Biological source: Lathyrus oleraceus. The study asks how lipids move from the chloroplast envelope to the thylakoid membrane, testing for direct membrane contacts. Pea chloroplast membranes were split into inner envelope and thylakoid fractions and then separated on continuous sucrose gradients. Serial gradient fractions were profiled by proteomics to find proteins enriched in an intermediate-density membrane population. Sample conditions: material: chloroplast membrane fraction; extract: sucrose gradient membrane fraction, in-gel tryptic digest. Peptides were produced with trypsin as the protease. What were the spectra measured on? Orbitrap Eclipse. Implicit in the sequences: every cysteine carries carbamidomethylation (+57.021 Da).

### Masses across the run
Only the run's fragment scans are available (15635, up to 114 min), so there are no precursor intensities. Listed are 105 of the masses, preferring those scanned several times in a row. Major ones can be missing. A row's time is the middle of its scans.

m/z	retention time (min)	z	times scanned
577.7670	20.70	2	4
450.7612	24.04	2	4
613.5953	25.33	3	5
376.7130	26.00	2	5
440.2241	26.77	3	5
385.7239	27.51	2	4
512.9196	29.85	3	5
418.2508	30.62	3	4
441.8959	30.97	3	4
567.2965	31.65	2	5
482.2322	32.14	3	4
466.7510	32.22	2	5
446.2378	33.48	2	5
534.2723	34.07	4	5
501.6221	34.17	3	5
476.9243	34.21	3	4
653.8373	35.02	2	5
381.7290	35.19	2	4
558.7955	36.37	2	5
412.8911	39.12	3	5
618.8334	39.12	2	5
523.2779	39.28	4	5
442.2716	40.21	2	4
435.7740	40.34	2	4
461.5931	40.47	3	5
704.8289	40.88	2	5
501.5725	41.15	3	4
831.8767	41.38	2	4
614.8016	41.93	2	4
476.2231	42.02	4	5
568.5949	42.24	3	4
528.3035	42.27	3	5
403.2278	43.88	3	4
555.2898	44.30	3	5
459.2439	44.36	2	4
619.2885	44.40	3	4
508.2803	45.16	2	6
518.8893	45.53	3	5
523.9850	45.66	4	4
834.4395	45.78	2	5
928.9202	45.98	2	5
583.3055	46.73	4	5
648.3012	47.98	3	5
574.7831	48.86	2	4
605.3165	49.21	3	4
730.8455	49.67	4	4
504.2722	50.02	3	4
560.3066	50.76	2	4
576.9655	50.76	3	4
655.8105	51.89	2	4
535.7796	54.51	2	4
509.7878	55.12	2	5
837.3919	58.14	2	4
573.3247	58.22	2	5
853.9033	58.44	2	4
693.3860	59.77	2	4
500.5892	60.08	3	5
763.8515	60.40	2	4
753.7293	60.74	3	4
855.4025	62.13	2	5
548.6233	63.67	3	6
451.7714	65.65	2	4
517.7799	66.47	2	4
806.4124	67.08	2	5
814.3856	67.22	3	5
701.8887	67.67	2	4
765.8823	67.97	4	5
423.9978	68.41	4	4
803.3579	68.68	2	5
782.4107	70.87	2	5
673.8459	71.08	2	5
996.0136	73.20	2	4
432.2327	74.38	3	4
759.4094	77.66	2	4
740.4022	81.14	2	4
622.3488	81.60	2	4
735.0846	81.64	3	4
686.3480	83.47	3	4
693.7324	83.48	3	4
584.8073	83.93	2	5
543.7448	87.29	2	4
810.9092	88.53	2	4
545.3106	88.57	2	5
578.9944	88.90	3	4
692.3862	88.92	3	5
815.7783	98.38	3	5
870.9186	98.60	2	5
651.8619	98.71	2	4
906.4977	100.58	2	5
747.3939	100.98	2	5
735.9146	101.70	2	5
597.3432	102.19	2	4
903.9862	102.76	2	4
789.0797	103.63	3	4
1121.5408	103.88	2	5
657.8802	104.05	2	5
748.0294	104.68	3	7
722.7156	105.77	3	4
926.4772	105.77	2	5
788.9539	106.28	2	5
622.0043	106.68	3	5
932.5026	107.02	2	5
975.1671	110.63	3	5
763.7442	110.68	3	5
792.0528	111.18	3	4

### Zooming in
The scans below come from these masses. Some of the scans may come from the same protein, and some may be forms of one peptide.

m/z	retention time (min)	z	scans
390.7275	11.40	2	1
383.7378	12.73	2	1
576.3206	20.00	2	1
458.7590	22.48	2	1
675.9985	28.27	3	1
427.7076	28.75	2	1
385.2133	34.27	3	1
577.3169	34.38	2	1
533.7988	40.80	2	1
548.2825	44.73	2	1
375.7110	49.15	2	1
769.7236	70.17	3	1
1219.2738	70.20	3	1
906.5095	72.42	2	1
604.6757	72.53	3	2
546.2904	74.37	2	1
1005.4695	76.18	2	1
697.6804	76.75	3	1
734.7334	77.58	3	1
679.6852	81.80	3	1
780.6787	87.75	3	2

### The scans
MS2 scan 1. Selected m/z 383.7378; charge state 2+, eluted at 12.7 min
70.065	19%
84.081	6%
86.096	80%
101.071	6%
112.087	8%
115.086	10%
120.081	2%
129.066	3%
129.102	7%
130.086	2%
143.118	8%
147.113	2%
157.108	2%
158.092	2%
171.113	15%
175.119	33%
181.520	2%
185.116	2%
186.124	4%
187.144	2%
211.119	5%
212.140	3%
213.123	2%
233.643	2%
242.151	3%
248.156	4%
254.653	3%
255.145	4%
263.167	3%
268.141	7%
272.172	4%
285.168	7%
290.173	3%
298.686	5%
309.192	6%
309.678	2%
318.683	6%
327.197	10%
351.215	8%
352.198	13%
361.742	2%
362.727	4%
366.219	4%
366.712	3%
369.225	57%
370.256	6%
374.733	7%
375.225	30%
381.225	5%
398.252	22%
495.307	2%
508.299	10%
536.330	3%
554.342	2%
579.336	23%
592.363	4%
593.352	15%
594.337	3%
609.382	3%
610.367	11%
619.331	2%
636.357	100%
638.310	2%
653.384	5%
Best candidate: LGARPPR
Confidence: 0.99
Lower-ranked matches: none close
Source protein: ATP-dependent zinc metalloprotease FTSH 7 (KIW84_011674, A0A9D5BFK3)
Peak assignments: 175.119 (y1), 272.172 (y2), 369.225 (y3), 263.167 (y4++), 298.686 (y5++), 653.384 (y6), 327.197 (y6++), 171.113 (b2), 242.151 (b3), 398.252 (b4), 495.307 (b5), 248.156 (b5++), 592.363 (b6), 157.108 (y1-H2O), 158.092 (y1-NH3), 255.145 (y2-NH3), 351.215 (y3-H2O), 352.198 (y3-NH3), 508.299 (y4-NH3), 254.653 (y4-NH3++), 579.336 (y5-NH3), 290.173 (y5-NH3++), 636.357 (y6-NH3), 318.683 (y6-NH3++), 381.225 (b4-NH3), 143.118 (a2), 370.256 (a4), 374.733 (prec-H2O++), 375.225 (prec-NH3++), 101.071 (int GA-CO), 129.066 (int GA), 285.168 (int GAR), 70.065 (imm P), 86.096 (imm L/I), 112.087 (imm R-NH3)

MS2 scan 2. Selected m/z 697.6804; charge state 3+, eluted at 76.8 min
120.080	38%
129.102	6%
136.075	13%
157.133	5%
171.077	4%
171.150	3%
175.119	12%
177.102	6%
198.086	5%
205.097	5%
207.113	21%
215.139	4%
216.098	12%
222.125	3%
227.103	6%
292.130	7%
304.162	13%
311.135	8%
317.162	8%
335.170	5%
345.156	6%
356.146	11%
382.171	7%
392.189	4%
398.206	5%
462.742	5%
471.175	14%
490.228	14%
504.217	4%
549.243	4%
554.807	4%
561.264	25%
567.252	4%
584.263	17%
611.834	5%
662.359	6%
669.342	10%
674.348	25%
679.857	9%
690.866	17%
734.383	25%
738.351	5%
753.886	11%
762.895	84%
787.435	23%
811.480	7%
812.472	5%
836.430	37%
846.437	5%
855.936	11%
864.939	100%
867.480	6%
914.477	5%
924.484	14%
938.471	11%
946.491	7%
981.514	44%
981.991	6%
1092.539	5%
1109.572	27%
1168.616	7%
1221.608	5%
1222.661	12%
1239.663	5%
Best candidate: GASFGFGSGTLQGHLLAGEER
Confidence: 0.99
Lower-ranked matches: none close
Source protein: DUF1990 domain-containing protein (KIW84_043125, A0A9D5AU14)
Peak assignments: 175.119 (y1), 304.162 (y2), 490.228 (y4), 561.264 (y5), 674.348 (y6), 787.435 (y7), 924.484 (y8), 981.514 (y9), 1109.572 (y10), 1222.661 (y11), 611.834 (y11++), 662.359 (y12++), 690.866 (y13++), 734.383 (y14++), 762.895 (y15++), 836.430 (y16++), 864.939 (y17++), 938.471 (y18++), 981.991 (y19++), 216.098 (b3), 567.252 (b6), 1092.539 (y10-NH3), 753.886 (y15-H2O++), 855.936 (y17-H2O++), 198.086 (b3-H2O), 345.156 (b4-H2O), 549.243 (b6-H2O), 177.102 (int FG-CO), 205.097 (int FG), 215.139 (int TL), 292.130 (int SFG), 120.080 (imm F)

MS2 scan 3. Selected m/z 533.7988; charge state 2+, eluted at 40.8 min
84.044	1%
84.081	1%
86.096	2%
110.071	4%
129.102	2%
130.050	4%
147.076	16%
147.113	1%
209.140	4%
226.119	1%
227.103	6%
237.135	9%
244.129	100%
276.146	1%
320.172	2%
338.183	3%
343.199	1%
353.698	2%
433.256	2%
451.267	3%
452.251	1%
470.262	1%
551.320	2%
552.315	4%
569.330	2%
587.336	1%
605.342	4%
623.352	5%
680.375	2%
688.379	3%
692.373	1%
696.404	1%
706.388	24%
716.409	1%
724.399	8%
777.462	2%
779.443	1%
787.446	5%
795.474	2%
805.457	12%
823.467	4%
Best candidate: HVTLTATVPQ
Confidence: 0.99
Lower-ranked matches: none close
Source protein: Methyltransferase domain-containing protein (KIW84_073689, A0A9D4VQQ2)
Peak assignments: 147.076 (y1), 244.129 (y2), 343.199 (y3), 237.135 (b2), 338.183 (b3), 451.267 (b4), 552.315 (b5), 623.352 (b6), 724.399 (b7), 823.467 (b8), 130.050 (y1-NH3), 226.119 (y2-H2O), 227.103 (y2-NH3), 320.172 (b3-H2O), 433.256 (b4-H2O), 605.342 (b6-H2O), 706.388 (b7-H2O), 353.698 (b7-H2O++), 805.457 (b8-H2O), 209.140 (a2), 696.404 (a7), 795.474 (a8), 84.044 (imm Q-NH3), 86.096 (imm L/I), 110.071 (imm H)

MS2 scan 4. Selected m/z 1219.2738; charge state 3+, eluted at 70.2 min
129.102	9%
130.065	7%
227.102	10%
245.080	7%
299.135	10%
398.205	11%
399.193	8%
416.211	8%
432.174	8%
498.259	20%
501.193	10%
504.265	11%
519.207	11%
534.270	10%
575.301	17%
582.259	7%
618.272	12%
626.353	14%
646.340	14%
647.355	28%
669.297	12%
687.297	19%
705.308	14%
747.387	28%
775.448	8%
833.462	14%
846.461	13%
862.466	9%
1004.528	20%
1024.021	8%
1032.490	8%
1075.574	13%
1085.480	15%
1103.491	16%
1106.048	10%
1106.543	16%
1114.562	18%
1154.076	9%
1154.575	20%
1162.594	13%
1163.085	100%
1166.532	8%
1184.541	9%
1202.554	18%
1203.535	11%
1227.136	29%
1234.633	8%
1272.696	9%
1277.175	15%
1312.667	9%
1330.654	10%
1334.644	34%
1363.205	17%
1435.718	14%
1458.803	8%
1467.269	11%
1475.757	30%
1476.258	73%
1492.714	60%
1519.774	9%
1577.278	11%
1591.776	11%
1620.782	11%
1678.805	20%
Best candidate: no reliable match

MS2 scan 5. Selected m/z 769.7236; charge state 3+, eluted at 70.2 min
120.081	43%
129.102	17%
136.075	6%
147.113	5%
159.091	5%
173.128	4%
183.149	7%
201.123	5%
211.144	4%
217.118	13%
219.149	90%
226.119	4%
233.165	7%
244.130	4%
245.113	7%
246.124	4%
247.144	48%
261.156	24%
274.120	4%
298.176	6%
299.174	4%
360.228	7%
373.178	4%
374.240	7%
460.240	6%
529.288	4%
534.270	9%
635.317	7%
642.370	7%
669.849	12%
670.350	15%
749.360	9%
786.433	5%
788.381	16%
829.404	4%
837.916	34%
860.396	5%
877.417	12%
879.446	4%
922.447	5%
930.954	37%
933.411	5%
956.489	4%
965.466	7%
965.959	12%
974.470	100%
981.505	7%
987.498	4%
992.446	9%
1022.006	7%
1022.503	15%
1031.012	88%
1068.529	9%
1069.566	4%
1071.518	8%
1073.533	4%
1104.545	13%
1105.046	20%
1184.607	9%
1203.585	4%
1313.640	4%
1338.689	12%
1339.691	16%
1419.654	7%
Best candidate: VFLSWVRPTTQDQNTCINK
Confidence: 0.99
Lower-ranked matches: none close
Source protein: DUF1990 domain-containing protein (KIW84_043125, A0A9D5AU14)
Peak assignments: 147.113 (y1), 261.156 (y2), 374.240 (y3), 534.270 (y4), 635.317 (y5), 749.360 (y6), 877.417 (y7), 992.446 (y8), 1419.654 (y12), 788.381 (y13++), 837.916 (y14++), 930.954 (y15++), 974.470 (y16++), 1031.012 (y17++), 1104.545 (y18++), 247.144 (b2), 360.228 (b3), 129.102 (y1-H2O), 244.130 (y2-NH3), 860.396 (y7-NH3), 829.404 (y14-NH3++), 922.447 (y15-NH3++), 965.466 (y16-H2O++), 965.959 (y16-NH3++), 1022.006 (y17-H2O++), 1022.503 (y17-NH3++), 219.149 (a2), 173.128 (int LS-CO), 201.123 (int LS), 246.124 (int SW-CO), 274.120 (int SW), 529.288 (int SWVR), 120.081 (imm F), 159.091 (imm W), 1105.046 (y18++ isotope)

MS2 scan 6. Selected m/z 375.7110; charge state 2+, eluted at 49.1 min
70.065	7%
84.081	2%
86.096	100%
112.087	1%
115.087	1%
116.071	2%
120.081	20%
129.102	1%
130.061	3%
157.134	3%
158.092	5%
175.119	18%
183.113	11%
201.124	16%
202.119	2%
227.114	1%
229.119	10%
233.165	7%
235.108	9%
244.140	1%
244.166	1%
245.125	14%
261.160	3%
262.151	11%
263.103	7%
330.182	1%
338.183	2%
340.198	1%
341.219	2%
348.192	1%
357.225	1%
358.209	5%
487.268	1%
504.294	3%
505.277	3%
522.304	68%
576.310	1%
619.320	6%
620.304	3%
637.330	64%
Best candidate: unassigned

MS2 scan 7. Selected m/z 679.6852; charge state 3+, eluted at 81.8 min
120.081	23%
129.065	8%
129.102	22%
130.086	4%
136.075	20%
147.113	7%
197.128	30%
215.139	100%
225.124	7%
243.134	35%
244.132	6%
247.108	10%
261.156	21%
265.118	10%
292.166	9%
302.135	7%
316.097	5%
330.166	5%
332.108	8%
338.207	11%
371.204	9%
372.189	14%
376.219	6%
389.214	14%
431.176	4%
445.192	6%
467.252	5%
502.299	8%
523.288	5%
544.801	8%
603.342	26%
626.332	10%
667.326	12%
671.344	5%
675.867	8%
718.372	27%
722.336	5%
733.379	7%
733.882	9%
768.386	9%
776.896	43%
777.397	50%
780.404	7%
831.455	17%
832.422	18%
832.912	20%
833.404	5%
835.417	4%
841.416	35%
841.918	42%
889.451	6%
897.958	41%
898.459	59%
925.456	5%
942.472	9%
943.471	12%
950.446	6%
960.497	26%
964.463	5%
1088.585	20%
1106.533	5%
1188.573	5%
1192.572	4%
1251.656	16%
Best candidate: EILESDVYKELDTIQNK
Confidence: 0.99
Lower-ranked matches: none close
Source protein: Methyltransferase domain-containing protein (KIW84_073689, A0A9D4VQQ2)
Peak assignments: 147.113 (y1), 261.156 (y2), 389.214 (y3), 502.299 (y4), 603.342 (y5), 718.372 (y6), 831.455 (y7), 960.497 (y8), 1088.585 (y9), 544.801 (y9++), 1251.656 (y10), 626.332 (y10++), 675.867 (y11++), 733.379 (y12++), 776.896 (y13++), 841.416 (y14++), 897.958 (y15++), 243.134 (b2), 129.102 (y1-H2O), 130.086 (y1-NH3), 244.132 (y2-NH3), 371.204 (y3-H2O), 372.189 (y3-NH3), 943.471 (y8-NH3), 889.451 (y15-NH3++), 225.124 (b2-H2O), 338.207 (b3-H2O), 467.252 (b4-H2O), 1188.573 (b10-H2O), 215.139 (a2), 292.166 (int YK), 302.135 (int SDV), 330.166 (int LES), 332.108 (int ESD), 431.176 (int ESDV), 445.192 (int LESD), 136.075 (imm Y), 733.882 (y12++ isotope), 777.397 (y13++ isotope), 841.918 (y14++ isotope), 898.459 (y15++ isotope)

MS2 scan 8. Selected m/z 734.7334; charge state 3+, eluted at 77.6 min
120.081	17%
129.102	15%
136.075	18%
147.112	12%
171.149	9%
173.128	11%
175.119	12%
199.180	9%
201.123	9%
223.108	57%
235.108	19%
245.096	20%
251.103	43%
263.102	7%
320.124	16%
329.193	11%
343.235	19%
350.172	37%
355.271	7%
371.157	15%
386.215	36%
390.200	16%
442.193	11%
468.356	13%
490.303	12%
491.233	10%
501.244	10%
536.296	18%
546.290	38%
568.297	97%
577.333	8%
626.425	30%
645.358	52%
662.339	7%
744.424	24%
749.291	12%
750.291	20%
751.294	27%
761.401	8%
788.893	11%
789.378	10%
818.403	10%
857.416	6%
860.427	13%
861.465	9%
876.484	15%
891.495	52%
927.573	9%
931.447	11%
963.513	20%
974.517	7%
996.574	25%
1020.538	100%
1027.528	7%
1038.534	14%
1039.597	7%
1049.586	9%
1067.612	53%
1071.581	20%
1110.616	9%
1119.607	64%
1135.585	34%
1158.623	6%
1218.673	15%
Best candidate: KIIISAPSADAPM(+15.99)FVVGVNEK
Confidence: 0.99
Lower-ranked matches: none close
Source protein: Glyceraldehyde-3-phosphate dehydrogenase (KIW84_010293, A0A9D5BDK3)
Peak assignments: 147.112 (y1), 390.200 (y3), 546.290 (y5), 645.358 (y6), 744.424 (y7), 891.495 (y8), 1038.534 (y9), 1135.585 (y10), 568.297 (y10++), 788.893 (y15++), 355.271 (b3), 468.356 (b4), 626.425 (b6), 996.574 (b10), 1067.612 (b11), 129.102 (y1-H2O), 1071.581 (y10-CH4SO), 536.296 (y10-CH4SO++), 173.128 (int IS-CO), 201.123 (int IS), 245.096 (int PM(+15.99)), 371.157 (int PSAD), 442.193 (int PSADA), 491.233 (int PM(+15.99)FV), 120.081 (imm F)
Probable second peptide in the scan: SYVVGSGEISFPVK (2+), giving 251.103 (b2), 343.235 (y3), 350.172 (b3), 490.303 (y4), 577.333 (y5), 876.484 (y8), 963.513 (y9), 1020.538 (y10), 1119.607 (y11), 1218.673 (y12)

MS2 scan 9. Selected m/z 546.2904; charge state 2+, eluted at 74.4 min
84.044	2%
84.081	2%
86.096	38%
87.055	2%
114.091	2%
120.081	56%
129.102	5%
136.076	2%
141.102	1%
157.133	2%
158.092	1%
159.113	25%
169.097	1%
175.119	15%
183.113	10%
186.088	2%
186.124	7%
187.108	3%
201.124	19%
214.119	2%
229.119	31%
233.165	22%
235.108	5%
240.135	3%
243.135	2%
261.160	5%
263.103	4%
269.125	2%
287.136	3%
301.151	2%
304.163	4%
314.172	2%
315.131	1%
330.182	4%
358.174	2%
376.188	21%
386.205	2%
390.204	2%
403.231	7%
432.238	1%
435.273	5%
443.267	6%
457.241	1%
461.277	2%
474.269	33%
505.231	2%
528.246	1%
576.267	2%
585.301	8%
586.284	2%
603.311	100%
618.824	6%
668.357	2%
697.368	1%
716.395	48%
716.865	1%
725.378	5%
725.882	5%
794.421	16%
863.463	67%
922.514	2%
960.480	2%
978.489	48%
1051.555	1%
Best candidate: IDFIEAVER
Confidence: 0.99
Lower-ranked matches: none close
Source protein: ATP-dependent zinc metalloprotease FTSH 7 (KIW84_011674, A0A9D5BFK3)
Peak assignments: 175.119 (y1), 304.163 (y2), 403.231 (y3), 474.269 (y4), 603.311 (y5), 716.395 (y6), 863.463 (y7), 432.238 (y7++), 978.489 (y8), 229.119 (b2), 376.188 (b3), 158.092 (y1-NH3), 287.136 (y2-NH3), 386.205 (y3-NH3), 457.241 (y4-NH3), 585.301 (y5-H2O), 586.284 (y5-NH3), 960.480 (y8-H2O), 358.174 (b3-H2O), 201.124 (a2), 233.165 (int FI-CO), 235.108 (int DF-CO), 243.135 (int IE), 261.160 (int FI), 263.103 (int DF), 314.172 (int IEA), 390.204 (int FIE), 505.231 (int DFIE), 84.044 (imm E-H2O), 86.096 (imm L/I), 120.081 (imm F)

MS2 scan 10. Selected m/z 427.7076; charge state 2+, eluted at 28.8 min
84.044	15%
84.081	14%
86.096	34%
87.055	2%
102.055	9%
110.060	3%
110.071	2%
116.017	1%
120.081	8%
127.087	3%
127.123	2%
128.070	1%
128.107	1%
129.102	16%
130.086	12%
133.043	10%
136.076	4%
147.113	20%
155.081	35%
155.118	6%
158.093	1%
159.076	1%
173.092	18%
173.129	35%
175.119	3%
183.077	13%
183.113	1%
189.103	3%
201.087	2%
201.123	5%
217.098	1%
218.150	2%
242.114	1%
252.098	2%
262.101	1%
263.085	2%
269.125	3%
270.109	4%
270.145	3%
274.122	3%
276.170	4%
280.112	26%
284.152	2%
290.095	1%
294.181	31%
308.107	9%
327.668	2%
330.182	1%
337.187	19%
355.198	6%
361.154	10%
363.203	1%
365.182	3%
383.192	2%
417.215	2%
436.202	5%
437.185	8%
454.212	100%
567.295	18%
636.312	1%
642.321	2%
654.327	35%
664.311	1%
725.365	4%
Best candidate: EASICFK
Confidence: 0.99
Lower-ranked matches: none close
Source protein: DNA-directed RNA polymerase subunit alpha (rpoA, P13911)
Peak assignments: 147.113 (y1), 294.181 (y2), 454.212 (y3), 567.295 (y4), 284.152 (y4++), 654.327 (y5), 327.668 (y5++), 725.365 (y6), 201.087 (b2), 129.102 (y1-H2O), 130.086 (y1-NH3), 276.170 (y2-H2O), 436.202 (y3-H2O), 437.185 (y3-NH3), 636.312 (y5-H2O), 183.077 (b2-H2O), 270.109 (b3-H2O), 383.192 (b4-H2O), 102.055 (a1), 173.092 (a2), 159.076 (int AS), 173.129 (int SI-CO), 183.113 (int SI-H2O), 201.123 (int SI), 274.122 (int IC), 280.112 (int CF-CO), 308.107 (int CF), 361.154 (int SIC), 84.044 (imm E-H2O), 84.081 (imm K-NH3), 86.096 (imm L/I), 120.081 (imm F), 133.043 (imm C(cam))

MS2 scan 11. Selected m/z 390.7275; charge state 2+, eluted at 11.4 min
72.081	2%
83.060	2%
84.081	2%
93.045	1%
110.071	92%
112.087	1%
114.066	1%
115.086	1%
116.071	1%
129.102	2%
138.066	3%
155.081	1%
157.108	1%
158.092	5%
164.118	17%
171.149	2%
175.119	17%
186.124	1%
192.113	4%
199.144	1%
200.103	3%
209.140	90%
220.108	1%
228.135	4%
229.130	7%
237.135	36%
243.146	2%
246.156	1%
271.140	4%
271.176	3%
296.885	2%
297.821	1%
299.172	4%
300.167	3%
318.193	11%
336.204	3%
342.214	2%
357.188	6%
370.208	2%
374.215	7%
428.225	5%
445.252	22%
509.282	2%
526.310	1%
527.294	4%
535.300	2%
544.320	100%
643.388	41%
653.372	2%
Best candidate: HVVAGAAR
Confidence: 0.99
Lower-ranked matches: none close
Source protein: Uncharacterized protein (KIW84_073813, A0A9D4ZW25)
Peak assignments: 175.119 (y1), 246.156 (y2), 374.215 (y4), 445.252 (y5), 544.320 (y6), 643.388 (y7), 237.135 (b2), 336.204 (b3), 535.300 (b6), 157.108 (y1-H2O), 158.092 (y1-NH3), 229.130 (y2-NH3), 300.167 (y3-NH3), 357.188 (y4-NH3), 428.225 (y5-NH3), 527.294 (y6-NH3), 318.193 (b3-H2O), 209.140 (a2), 171.149 (int VV-CO), 199.144 (int VV), 200.103 (int AGA), 228.135 (int VAG), 271.140 (int AGAA), 299.172 (int VAGA), 72.081 (imm V), 110.071 (imm H), 112.087 (imm R-NH3)

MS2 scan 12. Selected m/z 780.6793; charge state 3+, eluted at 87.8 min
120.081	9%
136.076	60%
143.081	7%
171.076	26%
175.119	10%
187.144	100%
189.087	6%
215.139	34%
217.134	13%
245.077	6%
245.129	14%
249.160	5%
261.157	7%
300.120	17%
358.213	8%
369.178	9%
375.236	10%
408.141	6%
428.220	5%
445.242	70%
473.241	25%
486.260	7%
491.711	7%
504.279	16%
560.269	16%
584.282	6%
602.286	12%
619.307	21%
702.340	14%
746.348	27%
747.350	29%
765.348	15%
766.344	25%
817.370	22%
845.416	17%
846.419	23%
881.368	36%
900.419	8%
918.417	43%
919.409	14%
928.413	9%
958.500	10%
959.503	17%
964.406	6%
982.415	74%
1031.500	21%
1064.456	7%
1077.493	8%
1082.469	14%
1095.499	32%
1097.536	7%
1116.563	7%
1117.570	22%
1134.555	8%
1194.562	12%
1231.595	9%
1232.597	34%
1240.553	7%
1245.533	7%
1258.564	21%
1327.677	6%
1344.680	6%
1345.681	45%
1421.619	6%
Best candidate: STEPFLDEYYLTDM(+15.99)DETVR
Confidence: 0.99
Lower-ranked matches: none close
Source protein: Methyltransferase domain-containing protein (KIW84_073689, A0A9D4VQQ2)
Peak assignments: 175.119 (y1), 375.236 (y3), 504.279 (y4), 619.307 (y5), 766.344 (y6), 881.368 (y7), 982.415 (y8), 491.711 (y8++), 1095.499 (y9), 1258.564 (y10), 1421.619 (y11), 189.087 (b2), 919.409 (b8), 1082.469 (b9), 1245.533 (b10), 358.213 (y3-NH3), 702.340 (y6-CH4SO), 817.370 (y7-CH4SO), 918.417 (y8-CH4SO), 964.406 (y8-H2O), 1031.500 (y9-CH4SO), 1077.493 (y9-H2O), 1194.562 (y10-CH4SO), 1240.553 (y10-H2O), 171.076 (b2-H2O), 300.120 (b3-H2O), 1064.456 (b9-H2O), 408.141 (int DEY), 473.241 (int PFLD), 602.286 (int PFLDE), 765.348 (int PFLDEY), 120.081 (imm F), 136.076 (imm Y)
Probable second peptide in the scan: TILDGTLVWDPSNK (2+), giving 215.139 (b2), 261.157 (y2), 445.242 (y4), 560.269 (y5), 746.348 (y6), 845.416 (y7), 958.500 (y8), 1116.563 (y10), 1231.595 (y11), 1344.680 (y12)

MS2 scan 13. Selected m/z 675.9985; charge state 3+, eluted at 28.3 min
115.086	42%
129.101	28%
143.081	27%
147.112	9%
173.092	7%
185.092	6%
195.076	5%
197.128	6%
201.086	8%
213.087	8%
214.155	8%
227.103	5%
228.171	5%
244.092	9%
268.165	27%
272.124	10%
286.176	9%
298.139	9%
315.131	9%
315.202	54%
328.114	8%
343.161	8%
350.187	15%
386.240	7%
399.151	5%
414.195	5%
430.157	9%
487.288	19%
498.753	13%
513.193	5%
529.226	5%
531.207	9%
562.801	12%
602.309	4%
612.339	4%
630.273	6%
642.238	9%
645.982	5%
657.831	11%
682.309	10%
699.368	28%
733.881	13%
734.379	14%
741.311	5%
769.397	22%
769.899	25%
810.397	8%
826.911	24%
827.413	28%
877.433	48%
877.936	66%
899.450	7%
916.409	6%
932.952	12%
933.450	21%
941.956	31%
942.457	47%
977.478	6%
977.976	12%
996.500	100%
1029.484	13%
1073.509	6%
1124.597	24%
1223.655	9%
Best candidate: unknown
Some peaks fit a peptide that may have been co-isolated: AAETDANEVKPEAPDTAPAK (3+), giving 143.081 (b2), 147.112 (y1), 272.124 (b3), 315.202 (y3), 386.240 (y4), 487.288 (y5), 699.368 (y7), 899.450 (y9), 996.500 (y10), 1029.484 (b10), 1124.597 (y11)

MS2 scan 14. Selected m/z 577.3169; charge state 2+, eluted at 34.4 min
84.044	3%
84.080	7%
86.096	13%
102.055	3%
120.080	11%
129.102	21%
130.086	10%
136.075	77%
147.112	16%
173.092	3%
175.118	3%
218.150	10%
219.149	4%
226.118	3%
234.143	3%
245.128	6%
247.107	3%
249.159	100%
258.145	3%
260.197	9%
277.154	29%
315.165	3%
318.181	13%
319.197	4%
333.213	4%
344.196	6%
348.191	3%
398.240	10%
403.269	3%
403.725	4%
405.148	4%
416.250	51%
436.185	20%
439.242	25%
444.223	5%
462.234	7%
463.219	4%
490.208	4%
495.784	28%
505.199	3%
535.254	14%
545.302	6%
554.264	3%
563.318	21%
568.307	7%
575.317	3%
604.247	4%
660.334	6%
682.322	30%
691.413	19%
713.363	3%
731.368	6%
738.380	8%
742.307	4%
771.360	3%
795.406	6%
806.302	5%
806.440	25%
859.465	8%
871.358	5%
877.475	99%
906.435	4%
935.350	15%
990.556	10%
Best candidate: YLADKFPTAK
Confidence: 0.99
Lower-ranked matches: none close
Source protein: Methyltransferase domain-containing protein (KIW84_073689, A0A9D4VQQ2)
Peak assignments: 147.112 (y1), 218.150 (y2), 319.197 (y3), 416.250 (y4), 563.318 (y5), 691.413 (y6), 806.440 (y7), 403.725 (y7++), 877.475 (y8), 439.242 (y8++), 990.556 (y9), 495.784 (y9++), 277.154 (b2), 348.191 (b3), 463.219 (b4), 738.380 (b6), 129.102 (y1-H2O), 130.086 (y1-NH3), 398.240 (y4-H2O), 545.302 (y5-H2O), 859.465 (y8-H2O), 249.159 (a2), 568.307 (prec-H2O++), 173.092 (int TA), 245.128 (int FP), 315.165 (int ADK), 462.234 (int ADKF), 84.080 (imm K-NH3), 86.096 (imm L/I), 120.080 (imm F), 136.075 (imm Y)

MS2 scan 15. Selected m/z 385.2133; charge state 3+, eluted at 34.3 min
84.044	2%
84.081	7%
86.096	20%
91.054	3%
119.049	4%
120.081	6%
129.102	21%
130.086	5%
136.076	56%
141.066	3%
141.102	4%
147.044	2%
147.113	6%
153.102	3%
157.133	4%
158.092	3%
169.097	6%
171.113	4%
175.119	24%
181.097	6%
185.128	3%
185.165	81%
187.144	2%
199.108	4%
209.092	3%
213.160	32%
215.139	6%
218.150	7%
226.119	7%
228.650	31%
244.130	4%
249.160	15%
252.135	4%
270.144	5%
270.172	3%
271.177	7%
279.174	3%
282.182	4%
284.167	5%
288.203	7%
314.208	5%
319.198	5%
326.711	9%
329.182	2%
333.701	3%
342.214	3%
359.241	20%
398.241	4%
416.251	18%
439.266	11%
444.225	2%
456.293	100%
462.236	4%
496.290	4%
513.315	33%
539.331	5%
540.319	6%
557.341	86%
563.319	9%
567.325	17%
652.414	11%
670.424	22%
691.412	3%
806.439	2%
The same neutral mass as scan 14, in a different charge state and at about the same time. Shared peaks include that scan's y1, y2, y3, y4, y5, y6 and y7.
Best candidate: YLADKFPTAK
Confidence: 0.99
Lower-ranked matches: none close
Source protein: Methyltransferase domain-containing protein (KIW84_073689, A0A9D4VQQ2)
Peak assignments: 147.113 (y1), 218.150 (y2), 319.198 (y3), 416.251 (y4), 563.319 (y5), 691.412 (y6), 806.439 (y7), 129.102 (y1-H2O), 130.086 (y1-NH3), 398.241 (y4-H2O), 249.160 (a2), 84.081 (imm K-NH3), 86.096 (imm L/I), 120.081 (imm F), 136.076 (imm Y)
Probable second peptide in the scan: VLTPALR (2+), giving 175.119 (y1), 213.160 (b2), 288.203 (y2), 314.208 (b3), 359.241 (y3), 456.293 (y4), 557.341 (y5), 670.424 (y6)

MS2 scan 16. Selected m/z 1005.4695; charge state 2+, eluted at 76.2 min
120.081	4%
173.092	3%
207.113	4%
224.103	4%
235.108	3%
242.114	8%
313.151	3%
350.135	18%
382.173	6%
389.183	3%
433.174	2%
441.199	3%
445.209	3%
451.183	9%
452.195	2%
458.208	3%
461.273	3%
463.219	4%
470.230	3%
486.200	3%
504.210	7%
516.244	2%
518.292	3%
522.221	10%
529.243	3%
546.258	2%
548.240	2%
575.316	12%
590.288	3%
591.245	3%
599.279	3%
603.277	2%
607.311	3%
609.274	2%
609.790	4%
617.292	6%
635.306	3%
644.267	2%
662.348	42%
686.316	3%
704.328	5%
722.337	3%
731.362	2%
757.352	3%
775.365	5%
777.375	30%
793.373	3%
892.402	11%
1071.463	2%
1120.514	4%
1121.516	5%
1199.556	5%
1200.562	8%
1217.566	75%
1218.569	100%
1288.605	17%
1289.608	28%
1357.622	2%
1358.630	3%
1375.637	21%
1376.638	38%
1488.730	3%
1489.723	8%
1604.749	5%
Best candidate: unidentified

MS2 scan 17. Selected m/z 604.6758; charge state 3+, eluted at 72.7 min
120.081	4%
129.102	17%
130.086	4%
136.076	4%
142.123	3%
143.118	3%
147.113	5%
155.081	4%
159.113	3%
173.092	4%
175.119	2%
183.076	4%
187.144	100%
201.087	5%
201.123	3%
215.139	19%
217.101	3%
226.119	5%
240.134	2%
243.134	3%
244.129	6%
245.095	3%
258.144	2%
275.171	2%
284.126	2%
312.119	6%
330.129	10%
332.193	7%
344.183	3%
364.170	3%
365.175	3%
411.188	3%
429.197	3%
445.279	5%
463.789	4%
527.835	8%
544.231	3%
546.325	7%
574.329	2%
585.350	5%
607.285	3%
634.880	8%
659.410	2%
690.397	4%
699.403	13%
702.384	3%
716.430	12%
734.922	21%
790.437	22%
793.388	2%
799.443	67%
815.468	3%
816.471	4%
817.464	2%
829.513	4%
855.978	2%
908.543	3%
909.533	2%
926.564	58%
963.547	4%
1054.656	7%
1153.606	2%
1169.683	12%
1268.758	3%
Best candidate: TIEAEVDKPLGLTLGQK
Confidence: 0.99
Lower-ranked matches: none close
Source protein: Rubredoxin family protein (KIW84_025499, A0A9D4YKM3)
Peak assignments: 147.113 (y1), 275.171 (y2), 332.193 (y3), 445.279 (y4), 546.325 (y5), 659.410 (y6), 716.430 (y7), 829.513 (y8), 926.564 (y9), 463.789 (y9++), 1054.656 (y10), 527.835 (y10++), 1169.683 (y11), 585.350 (y11++), 1268.758 (y12), 634.880 (y12++), 699.403 (y13++), 734.922 (y14++), 799.443 (y15++), 855.978 (y16++), 215.139 (b2), 344.183 (b3), 1153.606 (b11), 129.102 (y1-H2O), 130.086 (y1-NH3), 258.144 (y2-NH3), 909.533 (y9-NH3), 690.397 (y13-H2O++), 790.437 (y15-H2O++), 187.144 (a2), 173.092 (int EA-CO), 183.076 (int EA-H2O), 201.087 (int EA), 243.134 (int IE), 244.129 (int DK), 312.119 (int EAE-H2O), 330.129 (int EAE), 429.197 (int EAEV)

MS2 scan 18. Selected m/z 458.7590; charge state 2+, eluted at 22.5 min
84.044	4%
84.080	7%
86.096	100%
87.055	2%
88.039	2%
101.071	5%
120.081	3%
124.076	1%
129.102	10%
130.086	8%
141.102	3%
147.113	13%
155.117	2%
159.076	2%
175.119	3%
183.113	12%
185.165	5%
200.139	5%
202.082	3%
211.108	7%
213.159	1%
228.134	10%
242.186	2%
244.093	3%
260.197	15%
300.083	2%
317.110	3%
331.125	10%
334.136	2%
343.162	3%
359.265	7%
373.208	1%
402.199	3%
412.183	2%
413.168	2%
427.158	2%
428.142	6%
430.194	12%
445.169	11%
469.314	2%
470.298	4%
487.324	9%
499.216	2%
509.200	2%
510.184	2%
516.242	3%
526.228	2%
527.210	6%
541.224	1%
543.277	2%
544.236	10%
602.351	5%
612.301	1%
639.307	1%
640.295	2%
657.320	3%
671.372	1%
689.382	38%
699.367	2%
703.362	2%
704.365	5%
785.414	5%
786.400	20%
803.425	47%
Best candidate: INSDQVLK
Confidence: 0.99
Lower-ranked matches: none close
Source protein: ATP-dependent zinc metalloprotease FTSH 7 (KIW84_011674, A0A9D5BFK3)
Peak assignments: 147.113 (y1), 260.197 (y2), 359.265 (y3), 487.324 (y4), 602.351 (y5), 689.382 (y6), 803.425 (y7), 228.134 (b2), 430.194 (b4), 657.320 (b6), 129.102 (y1-H2O), 130.086 (y1-NH3), 242.186 (y2-H2O), 469.314 (y4-H2O), 470.298 (y4-NH3), 671.372 (y6-H2O), 785.414 (y7-H2O), 786.400 (y7-NH3), 211.108 (b2-NH3), 412.183 (b4-H2O), 413.168 (b4-NH3), 541.224 (b5-NH3), 639.307 (b6-H2O), 640.295 (b6-NH3), 200.139 (a2), 402.199 (a4), 185.165 (int VL-CO), 202.082 (int NS), 213.159 (int VL), 244.093 (int DQ), 317.110 (int NSD), 331.125 (int SDQ), 343.162 (int DQV), 445.169 (int NSDQ), 84.044 (imm Q-NH3), 84.080 (imm K-NH3), 86.096 (imm L/I), 87.055 (imm N), 88.039 (imm D), 101.071 (imm Q)

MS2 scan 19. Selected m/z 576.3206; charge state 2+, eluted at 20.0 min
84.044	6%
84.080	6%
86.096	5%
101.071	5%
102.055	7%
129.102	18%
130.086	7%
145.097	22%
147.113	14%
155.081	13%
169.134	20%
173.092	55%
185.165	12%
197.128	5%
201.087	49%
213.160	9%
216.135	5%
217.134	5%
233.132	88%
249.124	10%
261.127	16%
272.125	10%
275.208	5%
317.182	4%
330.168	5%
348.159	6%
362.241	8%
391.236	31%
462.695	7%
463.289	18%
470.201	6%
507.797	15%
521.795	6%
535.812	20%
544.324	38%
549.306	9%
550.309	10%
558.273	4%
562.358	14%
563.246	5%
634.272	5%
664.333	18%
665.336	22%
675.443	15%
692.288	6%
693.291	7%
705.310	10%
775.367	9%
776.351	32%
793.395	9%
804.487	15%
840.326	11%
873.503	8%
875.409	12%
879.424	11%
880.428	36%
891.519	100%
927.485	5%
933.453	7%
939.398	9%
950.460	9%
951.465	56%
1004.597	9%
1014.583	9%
Best candidate: M(+15.99)ISELVTSKK
Confidence: 0.99
Lower-ranked matches: none close
Source protein: CobW C-terminal domain-containing protein (KIW84_066388, A0A9D5A8J3)
Peak assignments: 147.113 (y1), 275.208 (y2), 362.241 (y3), 463.289 (y4), 562.358 (y5), 675.443 (y6), 804.487 (y7), 891.519 (y8), 1004.597 (y9), 261.127 (b2), 348.159 (b3), 129.102 (y1-H2O), 130.086 (y1-NH3), 873.503 (y8-H2O), 197.128 (b2-CH4SO), 233.132 (a2), 544.324 (prec-CH4SO++), 317.182 (int TSK), 330.168 (int ISE), 84.044 (imm E-H2O), 84.080 (imm K-NH3), 86.096 (imm L/I), 102.055 (imm E)

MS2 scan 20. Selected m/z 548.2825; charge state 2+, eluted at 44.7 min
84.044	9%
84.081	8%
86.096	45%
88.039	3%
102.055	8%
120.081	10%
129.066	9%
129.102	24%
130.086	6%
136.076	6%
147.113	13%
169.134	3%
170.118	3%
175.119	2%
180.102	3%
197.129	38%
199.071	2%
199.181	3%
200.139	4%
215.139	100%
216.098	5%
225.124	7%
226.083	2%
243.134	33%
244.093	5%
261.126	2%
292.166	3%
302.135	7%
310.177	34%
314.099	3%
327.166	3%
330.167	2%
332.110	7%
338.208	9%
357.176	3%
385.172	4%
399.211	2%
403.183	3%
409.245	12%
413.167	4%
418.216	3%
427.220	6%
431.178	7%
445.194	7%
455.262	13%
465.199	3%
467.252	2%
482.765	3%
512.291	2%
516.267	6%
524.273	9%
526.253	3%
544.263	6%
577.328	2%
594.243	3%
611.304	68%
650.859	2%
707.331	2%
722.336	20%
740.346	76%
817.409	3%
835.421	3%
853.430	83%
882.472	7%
Compared with scan 7, the neutral mass is about 941.48 Da lighter. Recurring here: scan 7's b2 and y1. Shifted by that mass, divided by the ion's charge: that scan's y10 to 310.177 (y2 here), y15++ to 427.220 (y7++ here).
Best candidate: EILESDVYK
Confidence: 0.99
Lower-ranked matches: none close
Source protein: Methyltransferase domain-containing protein (KIW84_073689, A0A9D4VQQ2)
Peak assignments: 147.113 (y1), 310.177 (y2), 409.245 (y3), 524.273 (y4), 611.304 (y5), 740.346 (y6), 853.430 (y7), 427.220 (y7++), 243.134 (b2), 129.102 (y1-H2O), 130.086 (y1-NH3), 292.166 (y2-H2O), 722.336 (y6-H2O), 835.421 (y7-H2O), 418.216 (y7-H2O++), 225.124 (b2-H2O), 338.208 (b3-H2O), 467.252 (b4-H2O), 102.055 (a1), 215.139 (a2), 302.135 (int SDV), 314.099 (int ESD-H2O), 330.167 (int LES), 332.110 (int ESD), 431.178 (int ESDV), 445.194 (int LESD), 465.199 (int SDVY), 84.044 (imm E-H2O), 84.081 (imm K-NH3), 86.096 (imm L/I), 88.039 (imm D), 136.076 (imm Y)

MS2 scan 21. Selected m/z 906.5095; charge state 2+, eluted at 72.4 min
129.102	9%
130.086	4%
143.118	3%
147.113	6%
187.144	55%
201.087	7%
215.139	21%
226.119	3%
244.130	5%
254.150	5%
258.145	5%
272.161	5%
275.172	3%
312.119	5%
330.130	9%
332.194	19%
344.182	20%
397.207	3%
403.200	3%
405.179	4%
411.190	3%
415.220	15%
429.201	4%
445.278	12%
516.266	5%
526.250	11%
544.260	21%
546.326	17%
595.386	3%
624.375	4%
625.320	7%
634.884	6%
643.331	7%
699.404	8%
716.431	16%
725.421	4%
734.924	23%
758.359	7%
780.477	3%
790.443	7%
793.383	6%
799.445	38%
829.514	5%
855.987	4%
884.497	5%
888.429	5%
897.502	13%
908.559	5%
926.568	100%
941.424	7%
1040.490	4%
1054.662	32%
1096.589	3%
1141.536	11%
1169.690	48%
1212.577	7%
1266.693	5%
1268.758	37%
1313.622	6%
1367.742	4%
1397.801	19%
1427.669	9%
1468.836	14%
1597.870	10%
Same neutral mass as scan 17, in a different charge state and at about the same time. Recurring here: scan 17's y10, y11, y12, y12++, y13++, y14++, y15++ and y16++.
Best candidate: TIEAEVDKPLGLTLGQK
Confidence: 0.99
Lower-ranked matches: none close
Source protein: Rubredoxin family protein (KIW84_025499, A0A9D4YKM3)
Peak assignments: 147.113 (y1), 275.172 (y2), 332.194 (y3), 445.278 (y4), 546.326 (y5), 716.431 (y7), 829.514 (y8), 926.568 (y9), 1054.662 (y10), 1169.690 (y11), 1268.758 (y12), 634.884 (y12++), 1397.801 (y13), 699.404 (y13++), 1468.836 (y14), 734.924 (y14++), 1597.870 (y15), 799.445 (y15++), 855.987 (y16++), 215.139 (b2), 344.182 (b3), 415.220 (b4), 544.260 (b5), 643.331 (b6), 758.359 (b7), 1096.589 (b10), 1266.693 (b12), 1367.742 (b13), 129.102 (y1-H2O), 130.086 (y1-NH3), 258.145 (y2-NH3), 908.559 (y9-H2O), 790.443 (y15-H2O++), 397.207 (b4-H2O), 526.250 (b5-H2O), 625.320 (b6-H2O), 187.144 (a2), 516.266 (a5), 897.502 (prec-H2O++), 201.087 (int EA), 244.130 (int DK), 254.150 (int GLT-H2O), 272.161 (int GLT), 312.119 (int EAE-H2O), 330.130 (int EAE), 429.201 (int EAEV), 595.386 (int PLGLTL)

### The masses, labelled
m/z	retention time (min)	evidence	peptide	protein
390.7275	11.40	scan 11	HVVAGAAR	Uncharacterized protein (A0A9D4ZW25)
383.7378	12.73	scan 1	LGARPPR	ATP-dependent zinc metalloprotease FTSH 7 (A0A9D5BFK3)
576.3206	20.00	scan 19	M(+15.99)ISELVTSKK	CobW C-terminal domain-containing protein (A0A9D5A8J3)
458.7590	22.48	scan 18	INSDQVLK	ATP-dependent zinc metalloprotease FTSH 7 (A0A9D5BFK3)
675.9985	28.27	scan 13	no label	-
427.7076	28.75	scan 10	EASICFK	rpoA
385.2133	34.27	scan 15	YLADKFPTAK	Methyltransferase domain-containing protein (A0A9D4VQQ2)
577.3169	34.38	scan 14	YLADKFPTAK	Methyltransferase domain-containing protein (A0A9D4VQQ2)
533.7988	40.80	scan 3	HVTLTATVPQ	Methyltransferase domain-containing protein (A0A9D4VQQ2)
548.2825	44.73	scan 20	EILESDVYK	Methyltransferase domain-containing protein (A0A9D4VQQ2)
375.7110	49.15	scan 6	no label	-
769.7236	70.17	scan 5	VFLSWVRPTTQDQNTCINK	DUF1990 domain-containing protein (A0A9D5AU14)
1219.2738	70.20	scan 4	no label	-
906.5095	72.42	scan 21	TIEAEVDKPLGLTLGQK	Rubredoxin family protein (A0A9D4YKM3)
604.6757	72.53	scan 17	TIEAEVDKPLGLTLGQK	Rubredoxin family protein (A0A9D4YKM3)
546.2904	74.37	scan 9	IDFIEAVER	ATP-dependent zinc metalloprotease FTSH 7 (A0A9D5BFK3)
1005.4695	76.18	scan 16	no label	-
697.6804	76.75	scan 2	GASFGFGSGTLQGHLLAGEER	DUF1990 domain-containing protein (A0A9D5AU14)
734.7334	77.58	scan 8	KIIISAPSADAPM(+15.99)FVVGVNEK	Glyceraldehyde-3-phosphate dehydrogenase (A0A9D5BDK3)
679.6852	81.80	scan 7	EILESDVYKELDTIQNK	Methyltransferase domain-containing protein (A0A9D4VQQ2)
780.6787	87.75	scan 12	STEPFLDEYYLTDM(+15.99)DETVR	Methyltransferase domain-containing protein (A0A9D4VQQ2)

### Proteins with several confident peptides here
- Scans 1, 9 and 18: 3 peptides of ATP-dependent zinc metalloprotease FTSH 7 (KIW84_011674, A0A9D5BFK3). These scans cover residues 191-198, 352-358 and 558-566 of its 801 residues.
- Scans 2 and 5: 2 peptides of DUF1990 domain-containing protein (KIW84_043125, A0A9D5AU14). These scans cover residues 2-20 and 130-150 of its 207 residues.
- Scans 3, 7, 12, 14, 15 and 20: 5 peptides of Methyltransferase domain-containing protein (KIW84_073689, A0A9D4VQQ2). These scans cover residues 109-125, 215-224, 328-346 and 362-371 of its 371 residues.